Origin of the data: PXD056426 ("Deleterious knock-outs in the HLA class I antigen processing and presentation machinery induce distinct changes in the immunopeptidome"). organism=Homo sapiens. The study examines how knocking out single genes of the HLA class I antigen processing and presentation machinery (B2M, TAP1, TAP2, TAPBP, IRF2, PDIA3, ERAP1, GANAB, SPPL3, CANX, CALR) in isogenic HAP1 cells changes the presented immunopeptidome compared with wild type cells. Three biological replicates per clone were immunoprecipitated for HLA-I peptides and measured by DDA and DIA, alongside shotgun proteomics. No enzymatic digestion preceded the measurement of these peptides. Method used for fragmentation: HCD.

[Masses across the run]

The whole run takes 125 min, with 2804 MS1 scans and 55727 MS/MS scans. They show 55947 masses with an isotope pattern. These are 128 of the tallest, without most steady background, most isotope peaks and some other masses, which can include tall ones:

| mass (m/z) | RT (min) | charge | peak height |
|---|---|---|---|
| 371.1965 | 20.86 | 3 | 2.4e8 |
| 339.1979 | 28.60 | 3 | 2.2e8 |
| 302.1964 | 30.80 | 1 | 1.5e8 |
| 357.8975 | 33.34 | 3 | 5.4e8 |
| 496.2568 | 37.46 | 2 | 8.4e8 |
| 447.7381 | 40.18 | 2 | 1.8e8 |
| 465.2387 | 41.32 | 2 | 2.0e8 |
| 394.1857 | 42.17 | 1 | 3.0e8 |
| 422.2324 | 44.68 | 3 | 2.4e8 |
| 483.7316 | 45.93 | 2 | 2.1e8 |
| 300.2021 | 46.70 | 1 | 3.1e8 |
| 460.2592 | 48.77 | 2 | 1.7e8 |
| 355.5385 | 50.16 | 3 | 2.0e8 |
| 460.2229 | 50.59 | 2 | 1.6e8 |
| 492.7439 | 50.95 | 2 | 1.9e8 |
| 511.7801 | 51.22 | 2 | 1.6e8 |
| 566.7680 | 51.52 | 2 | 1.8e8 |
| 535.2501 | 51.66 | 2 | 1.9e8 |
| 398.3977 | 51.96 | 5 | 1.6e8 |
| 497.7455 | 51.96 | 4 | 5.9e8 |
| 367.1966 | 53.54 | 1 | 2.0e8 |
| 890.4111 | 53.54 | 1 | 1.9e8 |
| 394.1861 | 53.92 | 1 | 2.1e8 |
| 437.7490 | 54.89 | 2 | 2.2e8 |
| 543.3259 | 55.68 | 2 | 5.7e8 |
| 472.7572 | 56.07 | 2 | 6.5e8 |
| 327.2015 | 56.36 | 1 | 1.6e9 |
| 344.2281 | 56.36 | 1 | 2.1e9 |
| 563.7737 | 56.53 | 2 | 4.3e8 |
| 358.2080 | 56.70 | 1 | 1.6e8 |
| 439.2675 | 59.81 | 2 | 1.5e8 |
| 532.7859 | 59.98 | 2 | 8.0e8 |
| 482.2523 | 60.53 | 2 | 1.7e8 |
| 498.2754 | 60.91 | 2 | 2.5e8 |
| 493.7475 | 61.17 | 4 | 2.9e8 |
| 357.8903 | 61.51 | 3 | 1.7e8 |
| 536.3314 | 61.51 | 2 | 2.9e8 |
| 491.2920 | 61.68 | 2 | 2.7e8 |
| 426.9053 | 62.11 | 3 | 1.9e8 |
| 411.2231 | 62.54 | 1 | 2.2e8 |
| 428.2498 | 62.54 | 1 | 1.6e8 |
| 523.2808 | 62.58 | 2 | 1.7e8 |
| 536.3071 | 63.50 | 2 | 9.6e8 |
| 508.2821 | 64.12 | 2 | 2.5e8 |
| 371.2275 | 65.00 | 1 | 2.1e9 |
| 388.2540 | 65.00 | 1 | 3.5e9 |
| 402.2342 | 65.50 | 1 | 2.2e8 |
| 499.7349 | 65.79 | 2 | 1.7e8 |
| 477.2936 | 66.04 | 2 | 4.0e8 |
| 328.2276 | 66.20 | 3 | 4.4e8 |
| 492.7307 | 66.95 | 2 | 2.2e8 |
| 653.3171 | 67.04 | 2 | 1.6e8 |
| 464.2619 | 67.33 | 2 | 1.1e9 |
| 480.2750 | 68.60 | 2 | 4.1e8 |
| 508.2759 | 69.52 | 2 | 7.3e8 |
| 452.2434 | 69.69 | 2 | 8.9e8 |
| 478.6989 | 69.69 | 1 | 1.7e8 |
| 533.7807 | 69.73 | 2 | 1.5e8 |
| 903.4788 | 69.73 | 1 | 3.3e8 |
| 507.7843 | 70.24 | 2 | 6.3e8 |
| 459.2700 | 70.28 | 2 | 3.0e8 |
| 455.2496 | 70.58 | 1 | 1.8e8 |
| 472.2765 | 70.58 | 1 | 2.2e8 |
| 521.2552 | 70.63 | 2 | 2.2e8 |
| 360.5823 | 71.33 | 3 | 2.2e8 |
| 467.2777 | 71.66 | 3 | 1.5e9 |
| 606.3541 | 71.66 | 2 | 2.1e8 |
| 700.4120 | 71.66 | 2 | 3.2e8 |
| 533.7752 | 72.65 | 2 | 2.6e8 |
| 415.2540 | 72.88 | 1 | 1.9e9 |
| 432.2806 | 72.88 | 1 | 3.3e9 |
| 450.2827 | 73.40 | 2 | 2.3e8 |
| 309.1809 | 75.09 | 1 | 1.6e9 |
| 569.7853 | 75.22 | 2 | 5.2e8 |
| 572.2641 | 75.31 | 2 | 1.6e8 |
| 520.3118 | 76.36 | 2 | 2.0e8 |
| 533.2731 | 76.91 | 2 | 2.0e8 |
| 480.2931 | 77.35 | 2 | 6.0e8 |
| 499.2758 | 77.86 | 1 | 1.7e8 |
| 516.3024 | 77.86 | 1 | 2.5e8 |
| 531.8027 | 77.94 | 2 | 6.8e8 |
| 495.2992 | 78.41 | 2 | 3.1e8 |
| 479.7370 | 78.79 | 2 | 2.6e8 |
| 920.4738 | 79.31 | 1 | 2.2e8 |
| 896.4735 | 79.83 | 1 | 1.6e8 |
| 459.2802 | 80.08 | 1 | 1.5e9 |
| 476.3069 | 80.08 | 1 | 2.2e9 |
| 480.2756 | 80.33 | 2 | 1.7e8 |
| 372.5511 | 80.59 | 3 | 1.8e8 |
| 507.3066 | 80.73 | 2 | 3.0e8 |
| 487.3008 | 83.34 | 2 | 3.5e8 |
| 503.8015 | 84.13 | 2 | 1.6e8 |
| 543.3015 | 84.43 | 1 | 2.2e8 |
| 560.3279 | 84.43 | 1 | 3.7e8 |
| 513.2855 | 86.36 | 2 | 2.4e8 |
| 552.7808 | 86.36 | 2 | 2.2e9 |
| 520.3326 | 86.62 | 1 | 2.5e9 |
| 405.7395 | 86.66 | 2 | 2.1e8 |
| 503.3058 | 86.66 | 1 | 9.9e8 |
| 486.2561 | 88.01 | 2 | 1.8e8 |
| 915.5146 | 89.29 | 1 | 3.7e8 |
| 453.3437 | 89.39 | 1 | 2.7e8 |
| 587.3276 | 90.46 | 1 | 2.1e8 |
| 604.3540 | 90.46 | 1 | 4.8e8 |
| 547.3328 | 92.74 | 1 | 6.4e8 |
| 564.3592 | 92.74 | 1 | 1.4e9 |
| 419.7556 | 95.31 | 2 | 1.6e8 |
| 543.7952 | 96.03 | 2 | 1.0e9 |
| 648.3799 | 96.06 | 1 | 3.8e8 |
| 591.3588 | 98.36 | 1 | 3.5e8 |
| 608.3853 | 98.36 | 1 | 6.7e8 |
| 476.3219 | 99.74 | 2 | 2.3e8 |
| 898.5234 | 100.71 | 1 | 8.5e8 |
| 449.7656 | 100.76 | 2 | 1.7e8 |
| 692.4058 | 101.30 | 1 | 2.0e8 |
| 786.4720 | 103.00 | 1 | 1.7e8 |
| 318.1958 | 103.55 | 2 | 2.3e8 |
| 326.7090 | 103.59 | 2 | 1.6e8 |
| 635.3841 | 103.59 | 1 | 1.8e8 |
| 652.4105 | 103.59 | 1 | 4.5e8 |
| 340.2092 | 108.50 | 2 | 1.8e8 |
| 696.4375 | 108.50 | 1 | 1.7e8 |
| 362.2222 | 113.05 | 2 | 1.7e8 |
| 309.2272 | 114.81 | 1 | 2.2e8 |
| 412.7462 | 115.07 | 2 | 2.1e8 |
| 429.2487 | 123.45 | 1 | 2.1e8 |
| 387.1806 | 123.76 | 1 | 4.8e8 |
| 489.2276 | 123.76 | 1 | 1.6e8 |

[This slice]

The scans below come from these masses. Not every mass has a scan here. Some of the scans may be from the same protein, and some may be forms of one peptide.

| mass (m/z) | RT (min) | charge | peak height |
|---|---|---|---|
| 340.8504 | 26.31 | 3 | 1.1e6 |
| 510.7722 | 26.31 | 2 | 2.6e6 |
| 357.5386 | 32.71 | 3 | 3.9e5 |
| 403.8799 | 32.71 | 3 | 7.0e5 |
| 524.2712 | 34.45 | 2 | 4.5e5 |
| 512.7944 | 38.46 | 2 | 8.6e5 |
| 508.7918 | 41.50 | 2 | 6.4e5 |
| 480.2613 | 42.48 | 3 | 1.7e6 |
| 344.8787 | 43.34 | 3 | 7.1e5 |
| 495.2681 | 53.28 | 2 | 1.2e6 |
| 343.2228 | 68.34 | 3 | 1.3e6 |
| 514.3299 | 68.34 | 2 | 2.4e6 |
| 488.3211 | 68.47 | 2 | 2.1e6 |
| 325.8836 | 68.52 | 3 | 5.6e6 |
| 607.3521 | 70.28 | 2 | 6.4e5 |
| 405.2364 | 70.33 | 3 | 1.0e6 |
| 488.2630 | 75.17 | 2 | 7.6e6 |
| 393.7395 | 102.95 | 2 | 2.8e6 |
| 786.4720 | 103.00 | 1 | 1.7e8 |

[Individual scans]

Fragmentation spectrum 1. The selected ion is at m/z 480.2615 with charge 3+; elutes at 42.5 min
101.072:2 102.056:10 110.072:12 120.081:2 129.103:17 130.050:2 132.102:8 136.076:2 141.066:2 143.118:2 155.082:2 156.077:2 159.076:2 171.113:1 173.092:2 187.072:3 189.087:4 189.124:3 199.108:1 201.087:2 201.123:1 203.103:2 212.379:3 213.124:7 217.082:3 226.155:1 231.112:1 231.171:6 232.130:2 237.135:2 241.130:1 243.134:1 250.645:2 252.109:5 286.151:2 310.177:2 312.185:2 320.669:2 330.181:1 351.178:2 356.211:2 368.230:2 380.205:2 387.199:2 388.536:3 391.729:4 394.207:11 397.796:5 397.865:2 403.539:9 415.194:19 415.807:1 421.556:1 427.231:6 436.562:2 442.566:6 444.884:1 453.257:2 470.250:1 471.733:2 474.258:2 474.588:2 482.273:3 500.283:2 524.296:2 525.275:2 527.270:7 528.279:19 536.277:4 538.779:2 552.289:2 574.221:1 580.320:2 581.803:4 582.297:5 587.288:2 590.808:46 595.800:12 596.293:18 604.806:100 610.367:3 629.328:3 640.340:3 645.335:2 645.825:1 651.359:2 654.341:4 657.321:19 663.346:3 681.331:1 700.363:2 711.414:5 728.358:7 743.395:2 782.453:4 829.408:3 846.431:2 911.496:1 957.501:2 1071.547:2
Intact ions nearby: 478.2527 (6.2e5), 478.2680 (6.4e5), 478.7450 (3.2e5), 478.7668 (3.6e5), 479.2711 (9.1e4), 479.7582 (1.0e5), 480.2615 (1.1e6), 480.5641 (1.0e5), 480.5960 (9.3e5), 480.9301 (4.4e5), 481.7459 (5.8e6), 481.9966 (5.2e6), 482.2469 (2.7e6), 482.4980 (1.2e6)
Annotated peaks:
102.056	imm. E
110.072	imm. H
132.102	y(1)
155.082	int. AT-H2O
173.092	int. AT
201.087	int. EA
231.171	y(2)
237.135	int. HV
243.134	int. EI
252.109	int. NH
286.151	b(2)
351.178	int. NHV
356.211	y(6)++
368.230	y(3)
380.205	int. KNH
387.199	a(3)
391.729	y(7)++
415.194	b(3)
470.250	b(8)-H2O++
474.258	prec-H2O+++
474.588	prec-NH3+++
482.273	y(4)
500.283	a(4)
527.270	b(9)-H2O++
528.279	b(4)
536.277	b(9)++
595.800	b(10)-H2O++
596.293	b(10)-NH3++
604.806	b(10)++
610.367	y(5)
629.328	a(5)
645.335	b(11)-H2O++
645.825	b(11)-NH3++
654.341	b(11)++
657.321	b(5)
700.363	a(6)
711.414	y(6)
728.358	b(6)
782.453	y(7)
829.408	b(7)
911.496	y(8)
957.501	b(8)
1071.547	b(9)
Assignment: REEIEATKNHVL
Confidence in the match: 99%

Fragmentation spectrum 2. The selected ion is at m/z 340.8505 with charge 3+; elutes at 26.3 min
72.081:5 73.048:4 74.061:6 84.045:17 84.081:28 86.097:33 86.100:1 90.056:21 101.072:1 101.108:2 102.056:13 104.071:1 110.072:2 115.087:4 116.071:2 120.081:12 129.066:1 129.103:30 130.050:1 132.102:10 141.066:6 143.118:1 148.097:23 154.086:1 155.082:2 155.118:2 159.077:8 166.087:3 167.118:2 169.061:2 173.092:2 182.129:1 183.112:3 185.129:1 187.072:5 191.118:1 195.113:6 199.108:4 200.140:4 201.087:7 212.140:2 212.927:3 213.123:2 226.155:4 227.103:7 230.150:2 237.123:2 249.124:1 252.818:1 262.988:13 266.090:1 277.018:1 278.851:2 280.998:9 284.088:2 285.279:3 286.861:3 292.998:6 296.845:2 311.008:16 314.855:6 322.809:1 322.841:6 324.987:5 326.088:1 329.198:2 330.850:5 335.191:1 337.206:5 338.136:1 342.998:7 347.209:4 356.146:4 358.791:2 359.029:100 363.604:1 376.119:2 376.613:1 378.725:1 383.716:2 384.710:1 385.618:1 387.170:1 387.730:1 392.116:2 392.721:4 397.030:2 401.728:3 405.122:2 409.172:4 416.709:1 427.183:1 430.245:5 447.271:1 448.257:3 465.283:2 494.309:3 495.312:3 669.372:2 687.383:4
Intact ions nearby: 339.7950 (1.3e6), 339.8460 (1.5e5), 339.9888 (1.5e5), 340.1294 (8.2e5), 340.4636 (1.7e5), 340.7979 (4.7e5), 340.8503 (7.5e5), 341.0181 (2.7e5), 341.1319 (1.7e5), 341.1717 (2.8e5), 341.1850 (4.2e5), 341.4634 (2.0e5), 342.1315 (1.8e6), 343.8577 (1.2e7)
Annotated peaks:
74.061	imm. T
84.045	imm. E-H2O
84.081	imm. K-NH3
90.056	y(1)
101.108	a(1)
102.056	imm. E
120.081	imm. F
182.129	b(2)-H2O
183.112	b(2)-NH3
200.140	b(2)
201.087	y(2)-H2O
329.198	b(3)-H2O
337.206	b(6)++
347.209	b(3)
392.721	b(7)-H2O++
401.728	b(7)++
427.183	y(4)-H2O
430.245	b(4)-H2O
448.257	b(4)
Assignment: KAFTKPEEA
Confidence in the match: 90%

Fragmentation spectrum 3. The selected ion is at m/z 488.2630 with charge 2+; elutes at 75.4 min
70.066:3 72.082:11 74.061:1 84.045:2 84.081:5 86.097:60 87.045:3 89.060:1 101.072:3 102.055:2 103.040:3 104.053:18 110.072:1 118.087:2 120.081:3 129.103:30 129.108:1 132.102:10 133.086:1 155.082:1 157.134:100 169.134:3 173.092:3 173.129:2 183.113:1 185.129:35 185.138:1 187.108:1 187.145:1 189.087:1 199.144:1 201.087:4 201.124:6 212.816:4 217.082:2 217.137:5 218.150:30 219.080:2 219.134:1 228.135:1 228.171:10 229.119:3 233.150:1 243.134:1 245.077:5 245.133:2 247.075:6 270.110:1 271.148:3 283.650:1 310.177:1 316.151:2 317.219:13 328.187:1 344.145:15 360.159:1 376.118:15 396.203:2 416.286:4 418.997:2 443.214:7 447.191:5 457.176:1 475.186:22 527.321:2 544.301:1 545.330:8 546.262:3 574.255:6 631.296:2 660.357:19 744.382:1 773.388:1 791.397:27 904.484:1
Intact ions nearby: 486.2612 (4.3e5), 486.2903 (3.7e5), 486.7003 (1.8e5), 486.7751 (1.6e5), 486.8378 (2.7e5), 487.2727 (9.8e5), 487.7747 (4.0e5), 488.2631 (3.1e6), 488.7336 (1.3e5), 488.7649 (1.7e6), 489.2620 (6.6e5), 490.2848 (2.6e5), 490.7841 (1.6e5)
Annotated peaks:
72.082	imm. V
84.045	imm. E-H2O
84.081	imm. K-NH3
86.097	imm. L/I
102.055	imm. E
104.053	imm. M
157.134	a(2)
185.129	b(2)
199.144	int. VV
201.124	y(2)-NH3
217.082	int. DE-CO
217.137	int. LM-CO
218.150	y(2)
219.080	int. MD-CO
228.171	int. VK
229.119	int. EV
245.077	int. DE
245.133	int. LM
247.075	int. MD
310.177	int. EVV-H2O
317.219	y(3)
328.187	int. EVV
344.145	int. DEV
360.159	int. LMD
376.118	int. MDE
396.203	y(7)++
416.286	y(4)
443.214	int. DEVV
475.186	int. MDEV
527.321	y(5)-H2O
545.330	y(5)
660.357	y(6)
773.388	y(7)-H2O
791.397	y(7)
904.484	y(8)
Assignment: ALMDEVVKA
Confidence in the match: 99%

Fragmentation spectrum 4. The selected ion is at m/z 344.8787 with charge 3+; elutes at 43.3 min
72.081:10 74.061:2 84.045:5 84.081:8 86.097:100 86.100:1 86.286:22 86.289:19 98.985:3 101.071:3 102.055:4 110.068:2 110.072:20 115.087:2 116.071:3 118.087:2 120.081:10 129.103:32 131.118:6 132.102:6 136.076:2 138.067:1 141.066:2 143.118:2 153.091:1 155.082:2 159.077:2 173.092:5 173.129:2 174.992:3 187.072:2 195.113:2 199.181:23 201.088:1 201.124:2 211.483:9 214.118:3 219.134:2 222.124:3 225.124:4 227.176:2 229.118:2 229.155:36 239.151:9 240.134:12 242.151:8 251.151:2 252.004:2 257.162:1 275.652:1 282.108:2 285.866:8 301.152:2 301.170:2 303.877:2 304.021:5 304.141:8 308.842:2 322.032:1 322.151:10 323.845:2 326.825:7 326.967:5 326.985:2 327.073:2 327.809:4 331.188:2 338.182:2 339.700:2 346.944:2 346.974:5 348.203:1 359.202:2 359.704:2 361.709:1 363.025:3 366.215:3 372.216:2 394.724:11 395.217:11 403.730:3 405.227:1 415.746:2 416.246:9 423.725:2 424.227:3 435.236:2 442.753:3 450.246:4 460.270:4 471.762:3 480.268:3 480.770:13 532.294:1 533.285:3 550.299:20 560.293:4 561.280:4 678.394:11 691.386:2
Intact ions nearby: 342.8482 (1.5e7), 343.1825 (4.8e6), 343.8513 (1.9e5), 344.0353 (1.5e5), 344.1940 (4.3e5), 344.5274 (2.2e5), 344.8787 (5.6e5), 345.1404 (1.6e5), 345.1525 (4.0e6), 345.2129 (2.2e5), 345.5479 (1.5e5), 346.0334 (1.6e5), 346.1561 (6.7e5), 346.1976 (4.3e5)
Annotated peaks:
84.045	imm. Q-NH3
84.081	imm. K-NH3
86.097	imm. L/I
101.071	imm. Q
110.072	imm. H
132.102	y(1)
199.181	a(2)
227.176	b(2)
229.155	y(2)
242.151	int. IQ
257.162	int. QK
275.652	y(5)++
304.141	int. PSH-H2O
322.151	int. PSH
331.188	y(6)-NH3++
339.700	y(6)++
348.203	y(3)-H2O
366.215	y(3)
394.724	y(7)-H2O++
395.217	y(7)-NH3++
403.730	y(7)++
435.236	y(4)-H2O
442.753	b(8)-NH3++
450.246	int. KPSH
460.270	y(8)++
532.294	y(5)-H2O
550.299	y(5)
678.394	y(6)
Assignment: LIQKPSHPL
Confidence in the match: 99%

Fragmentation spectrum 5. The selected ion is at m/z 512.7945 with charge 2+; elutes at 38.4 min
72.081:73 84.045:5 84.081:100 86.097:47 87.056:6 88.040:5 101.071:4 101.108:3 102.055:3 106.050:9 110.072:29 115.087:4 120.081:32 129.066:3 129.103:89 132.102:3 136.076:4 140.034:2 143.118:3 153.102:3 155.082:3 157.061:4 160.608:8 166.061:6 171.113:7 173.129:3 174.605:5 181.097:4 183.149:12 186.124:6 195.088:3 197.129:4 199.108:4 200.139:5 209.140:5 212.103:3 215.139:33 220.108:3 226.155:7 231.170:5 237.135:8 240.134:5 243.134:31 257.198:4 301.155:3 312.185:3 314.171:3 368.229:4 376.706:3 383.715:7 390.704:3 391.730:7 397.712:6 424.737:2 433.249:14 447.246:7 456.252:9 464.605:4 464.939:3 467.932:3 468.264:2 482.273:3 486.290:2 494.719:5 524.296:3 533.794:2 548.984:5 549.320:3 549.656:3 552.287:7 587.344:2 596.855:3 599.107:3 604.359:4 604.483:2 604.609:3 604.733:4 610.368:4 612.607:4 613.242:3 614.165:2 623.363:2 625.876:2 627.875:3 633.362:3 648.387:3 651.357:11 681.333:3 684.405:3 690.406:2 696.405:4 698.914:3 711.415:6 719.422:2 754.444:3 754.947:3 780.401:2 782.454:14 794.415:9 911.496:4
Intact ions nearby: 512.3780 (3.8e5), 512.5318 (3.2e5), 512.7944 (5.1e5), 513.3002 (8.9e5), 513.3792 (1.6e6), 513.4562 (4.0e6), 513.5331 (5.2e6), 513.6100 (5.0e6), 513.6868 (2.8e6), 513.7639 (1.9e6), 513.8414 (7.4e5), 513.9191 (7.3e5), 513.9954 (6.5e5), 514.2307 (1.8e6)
Relative to scan 1, this peptide measures about 414.19 Da lighter. The peaks in common include scan 1's y(2), y(3), y(4), y(5), y(6), y(7), y(7)++ and y(8). Shifted by that mass, divided by the ion's charge: that scan's b(5) to 243.134 (b(2) here), b(6) to 314.171 (b(3) here), b(10)++ to 397.712 (b(7)++ here), b(11)++ to 447.246 (b(8)++ here).
Annotated peaks:
72.081	imm. V
84.045	imm. E-H2O
84.081	imm. K-NH3
86.097	imm. L/I
87.056	imm. N
101.108	imm. K
102.055	imm. E
110.072	imm. H
132.102	y(1)
215.139	a(2)
231.170	y(2)
243.134	b(2)
314.171	b(3)
368.229	y(3)
391.730	y(7)++
397.712	b(7)++
447.246	b(8)++
456.252	y(8)++
482.273	y(4)
610.368	y(5)
711.415	y(6)
782.454	y(7)
794.415	b(7)
911.496	y(8)
Assignment: IEATKNHVL
Confidence in the match: 99%

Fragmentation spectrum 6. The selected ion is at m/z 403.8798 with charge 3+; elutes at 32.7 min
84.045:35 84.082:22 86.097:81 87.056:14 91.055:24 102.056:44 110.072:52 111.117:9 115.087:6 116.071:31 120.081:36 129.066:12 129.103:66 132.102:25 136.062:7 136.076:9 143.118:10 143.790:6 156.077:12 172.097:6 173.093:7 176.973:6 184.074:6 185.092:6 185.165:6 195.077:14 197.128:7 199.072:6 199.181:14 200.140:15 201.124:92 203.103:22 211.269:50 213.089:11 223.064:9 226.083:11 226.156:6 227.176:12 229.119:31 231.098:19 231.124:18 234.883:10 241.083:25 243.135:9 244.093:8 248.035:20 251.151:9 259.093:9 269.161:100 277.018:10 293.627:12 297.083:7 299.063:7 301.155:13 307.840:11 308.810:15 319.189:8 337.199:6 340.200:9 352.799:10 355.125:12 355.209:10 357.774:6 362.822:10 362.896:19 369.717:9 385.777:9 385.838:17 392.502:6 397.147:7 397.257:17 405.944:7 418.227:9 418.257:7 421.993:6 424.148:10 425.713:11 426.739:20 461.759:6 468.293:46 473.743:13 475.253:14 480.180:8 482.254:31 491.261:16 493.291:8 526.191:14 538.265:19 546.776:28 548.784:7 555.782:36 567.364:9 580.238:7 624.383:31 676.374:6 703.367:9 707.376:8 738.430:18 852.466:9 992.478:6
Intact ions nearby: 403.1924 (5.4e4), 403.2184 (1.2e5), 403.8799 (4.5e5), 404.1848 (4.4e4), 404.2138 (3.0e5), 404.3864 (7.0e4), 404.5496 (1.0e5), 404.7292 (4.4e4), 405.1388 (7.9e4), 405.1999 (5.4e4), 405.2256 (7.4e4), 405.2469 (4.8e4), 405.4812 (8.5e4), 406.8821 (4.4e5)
Annotated peaks:
84.045	imm. E-H2O
84.082	imm. K-NH3
86.097	imm. L/I
87.056	imm. N
102.056	imm. E
110.072	imm. H
132.102	y(1)
201.124	a(2)
229.119	b(2)
251.151	y(2)-H2O
269.161	y(2)
337.199	int. AKH
369.717	y(7)++
397.257	y(3)
418.227	y(8)-NH3++
426.739	y(8)++
468.293	y(4)
482.254	y(9)-H2O++
491.261	y(9)++
546.776	y(10)-H2O++
555.782	y(10)++
567.364	y(5)
624.383	y(6)
738.430	y(7)
852.466	y(8)
Assignment: VEENNGVAKHI
Confidence in the match: 99%

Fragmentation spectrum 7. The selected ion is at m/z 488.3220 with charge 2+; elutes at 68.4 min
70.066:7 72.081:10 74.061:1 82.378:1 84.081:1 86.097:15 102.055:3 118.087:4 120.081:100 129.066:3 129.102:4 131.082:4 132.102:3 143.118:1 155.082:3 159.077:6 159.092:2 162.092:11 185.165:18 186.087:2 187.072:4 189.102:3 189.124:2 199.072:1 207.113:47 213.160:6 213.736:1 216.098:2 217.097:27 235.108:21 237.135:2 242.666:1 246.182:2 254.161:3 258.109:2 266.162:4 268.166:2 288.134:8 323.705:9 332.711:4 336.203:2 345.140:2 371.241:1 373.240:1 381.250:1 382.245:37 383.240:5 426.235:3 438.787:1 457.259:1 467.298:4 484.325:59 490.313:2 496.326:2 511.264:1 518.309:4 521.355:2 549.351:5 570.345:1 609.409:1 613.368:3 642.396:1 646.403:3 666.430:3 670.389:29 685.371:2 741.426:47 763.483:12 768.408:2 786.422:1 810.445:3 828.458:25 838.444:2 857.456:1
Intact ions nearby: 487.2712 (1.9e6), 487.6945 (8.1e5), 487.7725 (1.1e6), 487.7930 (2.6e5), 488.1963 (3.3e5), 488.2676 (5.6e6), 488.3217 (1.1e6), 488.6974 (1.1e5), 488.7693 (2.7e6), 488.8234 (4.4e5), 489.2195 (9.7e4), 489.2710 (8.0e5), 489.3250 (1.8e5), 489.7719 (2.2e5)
Annotated peaks:
70.066	imm. P
72.081	imm. V
84.081	imm. K-NH3
86.097	imm. L/I
118.087	y(1)
185.165	a(2)
213.160	b(2)
246.182	y(2)
382.245	y(7)++
383.240	y(3)
438.787	y(8)++
496.326	y(4)
609.409	y(5)
666.430	y(6)
763.483	y(7)
Assignment: VLPGLIHKV
Confidence in the match: 99%

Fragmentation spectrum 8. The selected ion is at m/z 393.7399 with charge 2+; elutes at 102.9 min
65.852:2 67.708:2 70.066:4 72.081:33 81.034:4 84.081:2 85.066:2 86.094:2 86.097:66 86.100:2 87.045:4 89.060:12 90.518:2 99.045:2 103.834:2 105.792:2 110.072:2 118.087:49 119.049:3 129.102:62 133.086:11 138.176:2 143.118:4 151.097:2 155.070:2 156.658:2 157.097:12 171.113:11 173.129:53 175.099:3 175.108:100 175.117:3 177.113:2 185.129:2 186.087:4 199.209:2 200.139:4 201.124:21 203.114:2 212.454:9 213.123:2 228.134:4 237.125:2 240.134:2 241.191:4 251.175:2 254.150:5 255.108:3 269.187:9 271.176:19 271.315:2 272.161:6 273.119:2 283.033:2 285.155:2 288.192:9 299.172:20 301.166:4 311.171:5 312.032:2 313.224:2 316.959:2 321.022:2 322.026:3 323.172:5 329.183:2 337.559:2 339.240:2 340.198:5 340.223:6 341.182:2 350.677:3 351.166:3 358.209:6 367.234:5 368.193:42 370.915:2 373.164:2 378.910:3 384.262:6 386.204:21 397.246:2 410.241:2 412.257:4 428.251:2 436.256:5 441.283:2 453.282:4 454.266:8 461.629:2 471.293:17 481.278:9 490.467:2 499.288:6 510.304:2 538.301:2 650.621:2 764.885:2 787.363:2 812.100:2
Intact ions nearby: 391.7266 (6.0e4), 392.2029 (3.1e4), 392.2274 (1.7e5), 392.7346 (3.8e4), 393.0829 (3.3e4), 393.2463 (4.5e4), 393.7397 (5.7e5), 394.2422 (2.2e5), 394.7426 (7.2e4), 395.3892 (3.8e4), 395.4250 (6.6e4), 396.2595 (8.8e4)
Annotated peaks:
72.081	imm. V
86.097	imm. L/I
118.087	y(1)
143.118	int. GI-CO
157.097	y(2)-H2O
171.113	int. GI
173.129	a(2)
175.108	y(2)
185.129	int. LA
186.087	int. AGG
201.124	b(2)
228.134	int. GGI
254.150	b(3)-H2O
272.161	b(3)
288.192	y(3)
299.172	int. LAGG
311.171	b(4)-H2O
329.183	b(4)
358.209	a(5)
368.193	b(5)-H2O
386.204	b(5)
471.293	a(6)
481.278	b(6)-H2O
499.288	b(6)
Assignment: SLAGGIIGV
Confidence in the match: 95%

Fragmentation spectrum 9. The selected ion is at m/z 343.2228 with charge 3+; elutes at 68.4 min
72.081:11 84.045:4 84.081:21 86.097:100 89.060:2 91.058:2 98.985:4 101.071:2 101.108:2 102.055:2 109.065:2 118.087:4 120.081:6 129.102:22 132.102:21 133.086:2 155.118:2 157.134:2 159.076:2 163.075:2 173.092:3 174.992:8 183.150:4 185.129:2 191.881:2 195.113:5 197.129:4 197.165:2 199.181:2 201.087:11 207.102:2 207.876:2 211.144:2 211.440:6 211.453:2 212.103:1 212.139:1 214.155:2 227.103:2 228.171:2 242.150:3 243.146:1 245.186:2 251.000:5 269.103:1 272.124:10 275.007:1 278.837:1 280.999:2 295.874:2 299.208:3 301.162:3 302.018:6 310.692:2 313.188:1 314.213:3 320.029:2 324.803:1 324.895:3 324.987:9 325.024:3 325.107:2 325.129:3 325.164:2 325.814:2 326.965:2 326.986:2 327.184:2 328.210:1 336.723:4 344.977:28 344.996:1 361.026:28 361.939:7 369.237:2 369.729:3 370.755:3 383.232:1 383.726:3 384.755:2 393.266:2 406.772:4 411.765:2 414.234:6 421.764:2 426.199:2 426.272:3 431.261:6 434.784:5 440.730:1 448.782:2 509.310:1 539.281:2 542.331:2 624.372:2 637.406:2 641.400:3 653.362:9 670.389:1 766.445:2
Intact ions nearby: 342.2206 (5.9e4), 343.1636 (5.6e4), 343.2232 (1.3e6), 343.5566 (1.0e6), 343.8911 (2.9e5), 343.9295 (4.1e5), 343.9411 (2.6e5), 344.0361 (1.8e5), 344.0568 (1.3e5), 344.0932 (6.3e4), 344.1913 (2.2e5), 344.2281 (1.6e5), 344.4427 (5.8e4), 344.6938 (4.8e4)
Annotated peaks:
72.081	imm. V
84.045	imm. Q-NH3
84.081	imm. K-NH3
86.097	imm. L/I
101.071	imm. Q
101.108	a(1)
132.102	y(1)
211.144	b(2)-NH3
228.171	b(2)
245.186	y(2)
299.208	b(3)
328.210	b(6)++
383.232	b(7)-H2O++
383.726	b(7)-NH3++
414.234	b(4)
448.782	b(8)++
542.331	b(5)
637.406	b(6)-H2O
766.445	b(7)-NH3
Assignment: KVADKIQLI
Confidence in the match: 99%

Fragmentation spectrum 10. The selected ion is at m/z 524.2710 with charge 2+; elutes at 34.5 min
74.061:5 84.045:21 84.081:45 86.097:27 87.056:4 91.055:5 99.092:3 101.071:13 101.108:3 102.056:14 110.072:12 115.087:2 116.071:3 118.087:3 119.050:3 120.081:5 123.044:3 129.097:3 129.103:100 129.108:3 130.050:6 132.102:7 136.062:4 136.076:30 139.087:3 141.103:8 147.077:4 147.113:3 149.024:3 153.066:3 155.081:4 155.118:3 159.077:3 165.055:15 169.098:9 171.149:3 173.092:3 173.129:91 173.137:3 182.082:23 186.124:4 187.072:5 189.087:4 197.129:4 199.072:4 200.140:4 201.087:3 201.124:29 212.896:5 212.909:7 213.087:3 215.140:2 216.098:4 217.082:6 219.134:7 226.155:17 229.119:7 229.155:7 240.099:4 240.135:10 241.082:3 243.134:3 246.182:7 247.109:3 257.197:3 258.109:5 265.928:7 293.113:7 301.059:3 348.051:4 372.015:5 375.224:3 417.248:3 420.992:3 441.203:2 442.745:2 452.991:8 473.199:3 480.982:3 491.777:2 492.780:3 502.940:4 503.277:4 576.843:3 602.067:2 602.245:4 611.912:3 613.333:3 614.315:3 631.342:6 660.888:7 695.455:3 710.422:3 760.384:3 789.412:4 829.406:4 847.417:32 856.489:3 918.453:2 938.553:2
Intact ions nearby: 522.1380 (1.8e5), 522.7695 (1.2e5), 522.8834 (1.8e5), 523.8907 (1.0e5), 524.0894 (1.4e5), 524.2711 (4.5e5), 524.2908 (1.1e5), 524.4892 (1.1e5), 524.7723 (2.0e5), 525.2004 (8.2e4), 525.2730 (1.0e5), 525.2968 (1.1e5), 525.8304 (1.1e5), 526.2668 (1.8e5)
Annotated peaks:
84.045	imm. E-H2O
84.081	imm. K-NH3
86.097	imm. L/I
101.071	imm. Q
101.108	imm. K
102.056	imm. E
118.087	y(1)
173.129	a(2)
201.124	b(2)
229.155	y(2)-NH3
246.182	y(2)
375.224	y(3)
473.199	int. SEQQ
613.333	y(5)-H2O
614.315	y(5)-NH3
631.342	y(5)
760.384	y(6)
829.406	y(7)-H2O
847.417	y(7)
Assignment: SLSEQQEKV
Confidence in the match: 99%

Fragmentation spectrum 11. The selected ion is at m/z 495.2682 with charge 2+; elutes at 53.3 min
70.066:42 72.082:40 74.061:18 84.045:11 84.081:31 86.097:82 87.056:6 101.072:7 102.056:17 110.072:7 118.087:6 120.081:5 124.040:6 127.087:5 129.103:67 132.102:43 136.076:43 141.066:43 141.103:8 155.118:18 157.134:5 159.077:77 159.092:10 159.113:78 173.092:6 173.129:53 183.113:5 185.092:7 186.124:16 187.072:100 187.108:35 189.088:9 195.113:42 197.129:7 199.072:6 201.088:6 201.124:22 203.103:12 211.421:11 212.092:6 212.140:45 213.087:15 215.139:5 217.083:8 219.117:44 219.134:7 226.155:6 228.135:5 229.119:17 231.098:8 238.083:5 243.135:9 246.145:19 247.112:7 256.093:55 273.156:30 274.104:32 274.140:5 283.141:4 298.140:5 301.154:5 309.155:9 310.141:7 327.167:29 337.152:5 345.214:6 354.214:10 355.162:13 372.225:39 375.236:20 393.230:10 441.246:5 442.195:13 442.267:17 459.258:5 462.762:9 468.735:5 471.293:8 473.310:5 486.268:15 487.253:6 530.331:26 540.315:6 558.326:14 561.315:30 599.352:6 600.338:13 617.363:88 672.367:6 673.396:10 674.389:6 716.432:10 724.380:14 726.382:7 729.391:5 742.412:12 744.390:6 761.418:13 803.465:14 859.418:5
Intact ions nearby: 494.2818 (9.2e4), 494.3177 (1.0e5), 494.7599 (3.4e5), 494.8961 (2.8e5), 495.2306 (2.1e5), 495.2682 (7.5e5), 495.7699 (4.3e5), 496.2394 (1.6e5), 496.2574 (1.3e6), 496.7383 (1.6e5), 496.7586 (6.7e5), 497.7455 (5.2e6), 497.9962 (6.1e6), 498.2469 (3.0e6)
Annotated peaks:
72.082	imm. V
84.045	imm. E-H2O
84.081	imm. K-NH3
86.097	imm. L/I
87.056	imm. N
102.056	imm. E
132.102	y(1)
159.077	a(2)
187.072	b(2)
228.135	y(2)-H2O
229.119	y(2)-NH3
246.145	y(2)
256.093	b(3)-H2O
273.156	int. SGK
274.104	b(3)
274.140	int. SVS
345.214	y(3)
355.162	b(4)-H2O
372.225	int. VSGK
393.230	y(8)-H2O++
442.195	b(5)-H2O
473.310	y(4)
530.331	y(5)
599.352	y(6)-H2O
600.338	y(6)-NH3
617.363	y(6)
716.432	y(7)
726.382	b(8)-H2O
744.390	b(8)
803.465	y(8)
Assignment: GESVSGKVNL
Confidence in the match: 99%

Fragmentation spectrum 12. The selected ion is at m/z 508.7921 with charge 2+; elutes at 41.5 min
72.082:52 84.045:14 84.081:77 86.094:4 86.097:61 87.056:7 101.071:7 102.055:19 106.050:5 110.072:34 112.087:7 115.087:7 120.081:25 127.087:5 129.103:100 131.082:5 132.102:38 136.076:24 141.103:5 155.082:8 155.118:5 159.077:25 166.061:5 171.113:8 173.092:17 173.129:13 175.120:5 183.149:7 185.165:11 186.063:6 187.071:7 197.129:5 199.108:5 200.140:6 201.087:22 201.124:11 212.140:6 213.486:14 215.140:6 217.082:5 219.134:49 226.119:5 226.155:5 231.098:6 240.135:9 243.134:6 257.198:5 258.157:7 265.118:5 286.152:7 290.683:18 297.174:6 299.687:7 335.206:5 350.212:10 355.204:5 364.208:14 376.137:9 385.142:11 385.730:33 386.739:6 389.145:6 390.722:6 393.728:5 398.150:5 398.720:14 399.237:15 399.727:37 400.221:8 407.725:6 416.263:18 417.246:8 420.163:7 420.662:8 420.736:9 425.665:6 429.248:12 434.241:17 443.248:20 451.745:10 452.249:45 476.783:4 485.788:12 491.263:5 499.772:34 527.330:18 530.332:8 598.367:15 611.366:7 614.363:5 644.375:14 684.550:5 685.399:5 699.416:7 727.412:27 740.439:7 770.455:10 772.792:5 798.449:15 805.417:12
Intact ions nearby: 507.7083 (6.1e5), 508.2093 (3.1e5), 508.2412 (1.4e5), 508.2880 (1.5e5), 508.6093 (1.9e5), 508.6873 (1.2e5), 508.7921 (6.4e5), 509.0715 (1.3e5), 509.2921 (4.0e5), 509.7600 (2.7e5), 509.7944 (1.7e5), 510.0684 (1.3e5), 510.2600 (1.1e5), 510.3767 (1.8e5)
Annotated peaks:
84.045	imm. E-H2O
84.081	imm. K-NH3
86.097	imm. L/I
102.055	imm. E
112.087	imm. R-NH3
132.102	y(1)
201.124	y(2)-H2O
219.134	y(2)
258.157	a(2)
286.152	b(2)
290.683	b(5)-H2O++
299.687	b(5)++
355.204	b(6)-H2O++
364.208	b(6)++
390.722	b(7)-H2O++
399.237	b(3)
399.727	b(7)++
400.221	int. KAEA
434.241	b(8)-H2O++
443.248	b(8)++
527.330	b(4)
598.367	b(5)
699.416	a(6)
727.412	b(6)
770.455	a(7)
798.449	b(7)
Assignment: RELKAEASL
Confidence in the match: 99%

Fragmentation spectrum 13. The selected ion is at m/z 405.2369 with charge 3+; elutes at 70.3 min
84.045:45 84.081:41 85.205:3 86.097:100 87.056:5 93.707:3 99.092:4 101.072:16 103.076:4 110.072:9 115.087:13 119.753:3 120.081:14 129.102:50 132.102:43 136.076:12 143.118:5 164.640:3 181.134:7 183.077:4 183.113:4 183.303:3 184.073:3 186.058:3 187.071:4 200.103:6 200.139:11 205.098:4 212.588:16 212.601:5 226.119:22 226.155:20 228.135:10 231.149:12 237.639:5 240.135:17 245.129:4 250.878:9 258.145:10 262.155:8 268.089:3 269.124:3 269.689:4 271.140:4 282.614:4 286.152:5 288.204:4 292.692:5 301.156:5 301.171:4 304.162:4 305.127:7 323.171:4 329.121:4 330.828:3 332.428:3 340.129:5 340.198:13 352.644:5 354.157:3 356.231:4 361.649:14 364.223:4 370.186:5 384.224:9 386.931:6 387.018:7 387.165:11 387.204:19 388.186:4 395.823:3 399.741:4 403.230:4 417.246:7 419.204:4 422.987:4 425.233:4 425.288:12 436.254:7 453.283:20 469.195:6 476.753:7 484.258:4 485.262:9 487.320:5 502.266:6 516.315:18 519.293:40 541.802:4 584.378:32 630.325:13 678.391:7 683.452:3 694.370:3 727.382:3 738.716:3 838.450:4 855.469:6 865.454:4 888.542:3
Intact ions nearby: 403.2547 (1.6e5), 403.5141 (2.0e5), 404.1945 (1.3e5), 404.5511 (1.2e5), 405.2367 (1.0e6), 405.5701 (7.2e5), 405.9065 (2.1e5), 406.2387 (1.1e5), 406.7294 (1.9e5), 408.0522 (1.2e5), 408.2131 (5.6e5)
Annotated peaks:
84.045	imm. E-H2O
84.081	imm. K-NH3
86.097	imm. L/I
87.056	imm. N
101.072	imm. Q
120.081	imm. F
132.102	y(1)
240.135	b(2)-H2O
258.145	b(2)
292.692	y(5)++
323.171	int. PQP
340.198	int. PKN
356.231	int. KNL
387.204	b(3)-H2O
388.186	b(3)-NH3
453.283	int. PKNL
476.753	b(8)-NH3++
484.258	b(4)-H2O
485.262	b(8)++
487.320	y(4)
502.266	b(4)
541.802	b(9)++
584.378	y(5)
630.325	b(5)
678.391	int. PQPKNL
727.382	b(6)
838.450	b(7)-NH3
855.469	b(7)
Assignment: KEFPQPKNLL
Confidence in the match: 99%

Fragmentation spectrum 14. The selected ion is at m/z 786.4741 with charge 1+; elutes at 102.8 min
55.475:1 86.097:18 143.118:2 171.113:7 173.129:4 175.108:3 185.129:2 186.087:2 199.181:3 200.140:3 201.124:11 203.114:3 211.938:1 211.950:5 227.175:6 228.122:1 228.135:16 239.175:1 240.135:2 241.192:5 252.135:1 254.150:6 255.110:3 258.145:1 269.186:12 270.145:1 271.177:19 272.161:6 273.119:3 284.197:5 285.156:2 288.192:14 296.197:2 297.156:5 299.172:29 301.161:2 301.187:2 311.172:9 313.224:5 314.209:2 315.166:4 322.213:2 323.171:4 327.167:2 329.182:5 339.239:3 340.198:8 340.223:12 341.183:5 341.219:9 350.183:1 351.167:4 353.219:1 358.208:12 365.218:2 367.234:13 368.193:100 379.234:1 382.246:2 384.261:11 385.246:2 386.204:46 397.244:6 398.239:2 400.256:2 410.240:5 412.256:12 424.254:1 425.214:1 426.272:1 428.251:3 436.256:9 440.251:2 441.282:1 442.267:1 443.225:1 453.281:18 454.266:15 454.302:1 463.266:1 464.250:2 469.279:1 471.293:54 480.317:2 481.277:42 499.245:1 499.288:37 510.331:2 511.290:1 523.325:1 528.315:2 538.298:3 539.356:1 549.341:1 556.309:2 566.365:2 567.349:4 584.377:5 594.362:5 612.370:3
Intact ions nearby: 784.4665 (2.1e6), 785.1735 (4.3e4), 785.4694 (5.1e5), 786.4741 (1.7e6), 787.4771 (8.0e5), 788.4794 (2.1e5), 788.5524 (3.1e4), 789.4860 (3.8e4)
The same neutral mass as scan 8, in a different charge state and at about the same time. The peaks in common include scan 8's b(2), b(3), b(4), b(5), b(6), y(2) and y(3).
Annotated peaks:
86.097	imm. L/I
143.118	int. GI-CO
171.113	int. GI
173.129	a(2)
175.108	y(2)
185.129	int. LA
186.087	int. AGG
199.181	int. II-CO
201.124	b(2)
227.175	int. II
228.135	int. GGI
272.161	b(3)
284.197	int. GII
288.192	y(3)
299.172	int. LAGG
301.187	a(4)
311.172	b(4)-H2O
329.182	b(4)
341.219	int. GGII
358.208	a(5)
368.193	b(5)-H2O
386.204	b(5)
471.293	a(6)
481.277	b(6)-H2O
499.288	b(6)
584.377	a(7)
594.362	b(7)-H2O
612.370	b(7)
Assignment: SLAGGIIGV
Confidence in the match: 70%
Also possible: GGLTGLLVG 20%

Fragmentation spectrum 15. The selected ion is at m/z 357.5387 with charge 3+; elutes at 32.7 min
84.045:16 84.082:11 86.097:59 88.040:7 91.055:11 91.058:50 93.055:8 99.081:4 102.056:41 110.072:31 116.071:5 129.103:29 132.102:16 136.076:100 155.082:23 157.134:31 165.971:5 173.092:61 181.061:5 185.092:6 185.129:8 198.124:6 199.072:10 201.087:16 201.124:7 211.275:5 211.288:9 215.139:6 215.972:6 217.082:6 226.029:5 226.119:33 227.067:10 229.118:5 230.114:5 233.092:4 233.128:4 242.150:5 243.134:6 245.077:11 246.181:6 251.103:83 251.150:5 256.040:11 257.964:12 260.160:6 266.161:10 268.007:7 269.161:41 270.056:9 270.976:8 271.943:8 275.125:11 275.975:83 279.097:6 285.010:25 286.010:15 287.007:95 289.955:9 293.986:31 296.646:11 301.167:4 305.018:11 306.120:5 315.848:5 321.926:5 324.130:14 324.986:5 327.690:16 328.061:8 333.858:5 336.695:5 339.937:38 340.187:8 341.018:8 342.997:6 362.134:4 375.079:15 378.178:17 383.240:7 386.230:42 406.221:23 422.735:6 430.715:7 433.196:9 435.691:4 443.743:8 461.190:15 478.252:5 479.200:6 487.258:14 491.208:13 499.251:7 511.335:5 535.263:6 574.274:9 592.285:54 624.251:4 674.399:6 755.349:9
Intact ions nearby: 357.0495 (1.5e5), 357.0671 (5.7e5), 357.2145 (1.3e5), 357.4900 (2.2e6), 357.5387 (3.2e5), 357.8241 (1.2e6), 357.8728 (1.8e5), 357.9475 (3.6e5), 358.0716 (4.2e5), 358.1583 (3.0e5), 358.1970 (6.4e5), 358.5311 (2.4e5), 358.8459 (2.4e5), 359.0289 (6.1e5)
Annotated peaks:
84.082	imm. K-NH3
86.097	imm. L/I
88.040	imm. D
110.072	imm. H
136.076	imm. Y
157.134	a(2)
185.129	b(2)
246.181	y(2)
333.858	y(8)+++
383.240	y(3)
386.230	y(6)++
443.743	y(7)++
511.335	y(4)
674.399	y(5)
Assignment: ALDPYKHKV
Confidence in the match: 99%

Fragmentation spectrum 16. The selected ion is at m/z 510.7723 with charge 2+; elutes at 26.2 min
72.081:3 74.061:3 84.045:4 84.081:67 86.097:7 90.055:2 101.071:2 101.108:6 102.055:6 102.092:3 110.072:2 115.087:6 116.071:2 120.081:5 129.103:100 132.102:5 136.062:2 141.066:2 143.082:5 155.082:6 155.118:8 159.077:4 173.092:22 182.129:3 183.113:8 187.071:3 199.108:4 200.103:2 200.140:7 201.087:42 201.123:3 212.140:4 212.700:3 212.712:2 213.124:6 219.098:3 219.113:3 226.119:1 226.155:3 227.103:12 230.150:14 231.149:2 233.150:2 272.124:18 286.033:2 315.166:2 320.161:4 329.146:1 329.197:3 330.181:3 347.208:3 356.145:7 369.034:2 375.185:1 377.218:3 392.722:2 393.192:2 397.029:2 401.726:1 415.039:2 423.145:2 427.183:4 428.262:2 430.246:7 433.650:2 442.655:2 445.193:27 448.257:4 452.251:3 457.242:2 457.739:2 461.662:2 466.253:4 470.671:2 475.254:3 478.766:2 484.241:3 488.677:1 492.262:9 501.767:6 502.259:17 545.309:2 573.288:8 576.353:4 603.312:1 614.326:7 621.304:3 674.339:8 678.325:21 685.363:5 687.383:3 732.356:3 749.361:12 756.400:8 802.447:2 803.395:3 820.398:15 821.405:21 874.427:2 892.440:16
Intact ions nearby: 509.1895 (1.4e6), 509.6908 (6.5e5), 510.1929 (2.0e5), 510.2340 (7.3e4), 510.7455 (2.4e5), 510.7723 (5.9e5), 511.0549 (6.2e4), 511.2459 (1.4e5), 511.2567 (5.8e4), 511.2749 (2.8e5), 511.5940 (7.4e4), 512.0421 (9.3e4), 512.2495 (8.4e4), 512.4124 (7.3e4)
Same neutral mass as scan 2, in a different charge state and at about the same time. Recurring here: scan 2's b(2), b(3), b(4), b(7)++ and y(1).
Annotated peaks:
74.061	imm. T
84.045	imm. E-H2O
84.081	imm. K-NH3
90.055	y(1)
101.108	a(1)
102.055	imm. E
120.081	imm. F
182.129	b(2)-H2O
183.113	b(2)-NH3
200.140	b(2)
201.087	y(2)-H2O
219.098	y(2)
320.161	int. AFT
329.197	b(3)-H2O
330.181	b(3)-NH3
347.208	b(3)
356.145	int. PEE
377.218	int. FTK
392.722	b(7)-H2O++
401.726	b(7)++
427.183	y(4)-H2O
430.246	b(4)-H2O
445.193	y(4)
448.257	b(4)
457.242	b(8)-H2O++
457.739	b(8)-NH3++
466.253	b(8)++
484.241	int. KPEE
501.767	prec-H2O++
502.259	prec-NH3++
573.288	y(5)
576.353	b(5)
674.339	y(6)
802.447	b(7)
803.395	y(7)-H2O
821.405	y(7)
874.427	y(8)-H2O
892.440	y(8)
Assignment: KAFTKPEEA
Confidence in the match: 99%

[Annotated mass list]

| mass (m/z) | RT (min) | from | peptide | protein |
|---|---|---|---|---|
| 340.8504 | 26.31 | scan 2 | KAFTKPEEA | GART |
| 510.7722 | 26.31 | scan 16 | KAFTKPEEA | GART |
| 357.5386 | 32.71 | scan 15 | ALDPYKHKV | MTOR |
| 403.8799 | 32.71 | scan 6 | VEENNGVAKHI | SLC1A5 |
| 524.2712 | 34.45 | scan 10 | SLSEQQEKV | BICD2 |
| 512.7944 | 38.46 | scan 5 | IEATKNHVL | MRPL37 |
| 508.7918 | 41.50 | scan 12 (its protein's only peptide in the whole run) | RELKAEASL | EAF2 (rests on one peptide) |
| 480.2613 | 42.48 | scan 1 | REEIEATKNHVL | MRPL37 |
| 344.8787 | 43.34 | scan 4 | LIQKPSHPL | HECTD4 |
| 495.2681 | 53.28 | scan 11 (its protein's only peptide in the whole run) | GESVSGKVNL | VPS26A (rests on one peptide) |
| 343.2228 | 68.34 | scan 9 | KVADKIQLI | PGK1 (or a close relative) |
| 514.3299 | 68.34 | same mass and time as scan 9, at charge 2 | KVADKIQLI | PGK1 (or a close relative) |
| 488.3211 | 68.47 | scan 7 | VLPGLIHKV | GFUS |
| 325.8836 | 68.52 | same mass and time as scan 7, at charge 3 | VLPGLIHKV | GFUS |
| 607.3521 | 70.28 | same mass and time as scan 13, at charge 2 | KEFPQPKNLL | DHX30 |
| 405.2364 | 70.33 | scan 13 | KEFPQPKNLL | DHX30 |
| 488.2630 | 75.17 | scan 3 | ALMDEVVKA | PGK1 |
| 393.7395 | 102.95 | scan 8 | SLAGGIIGV | HNRNPK |
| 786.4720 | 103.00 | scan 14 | SLAGGIIGV (uncertain) | HNRNPK, if the peptide is right |

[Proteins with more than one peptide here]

- Scans 1 and 5: 2 peptides of Large ribosomal subunit protein mL37 (MRPL37, Q9BZE1). These scans cover residues 242-253 of its 423 residues.
- Scans 3 and 9: 2 peptides of Phosphoglycerate kinase 1 (PGK1, P00558). These scans cover residues 216-224 and 354-362 of its 417 residues. 1 of the peptides could also come from a close relative.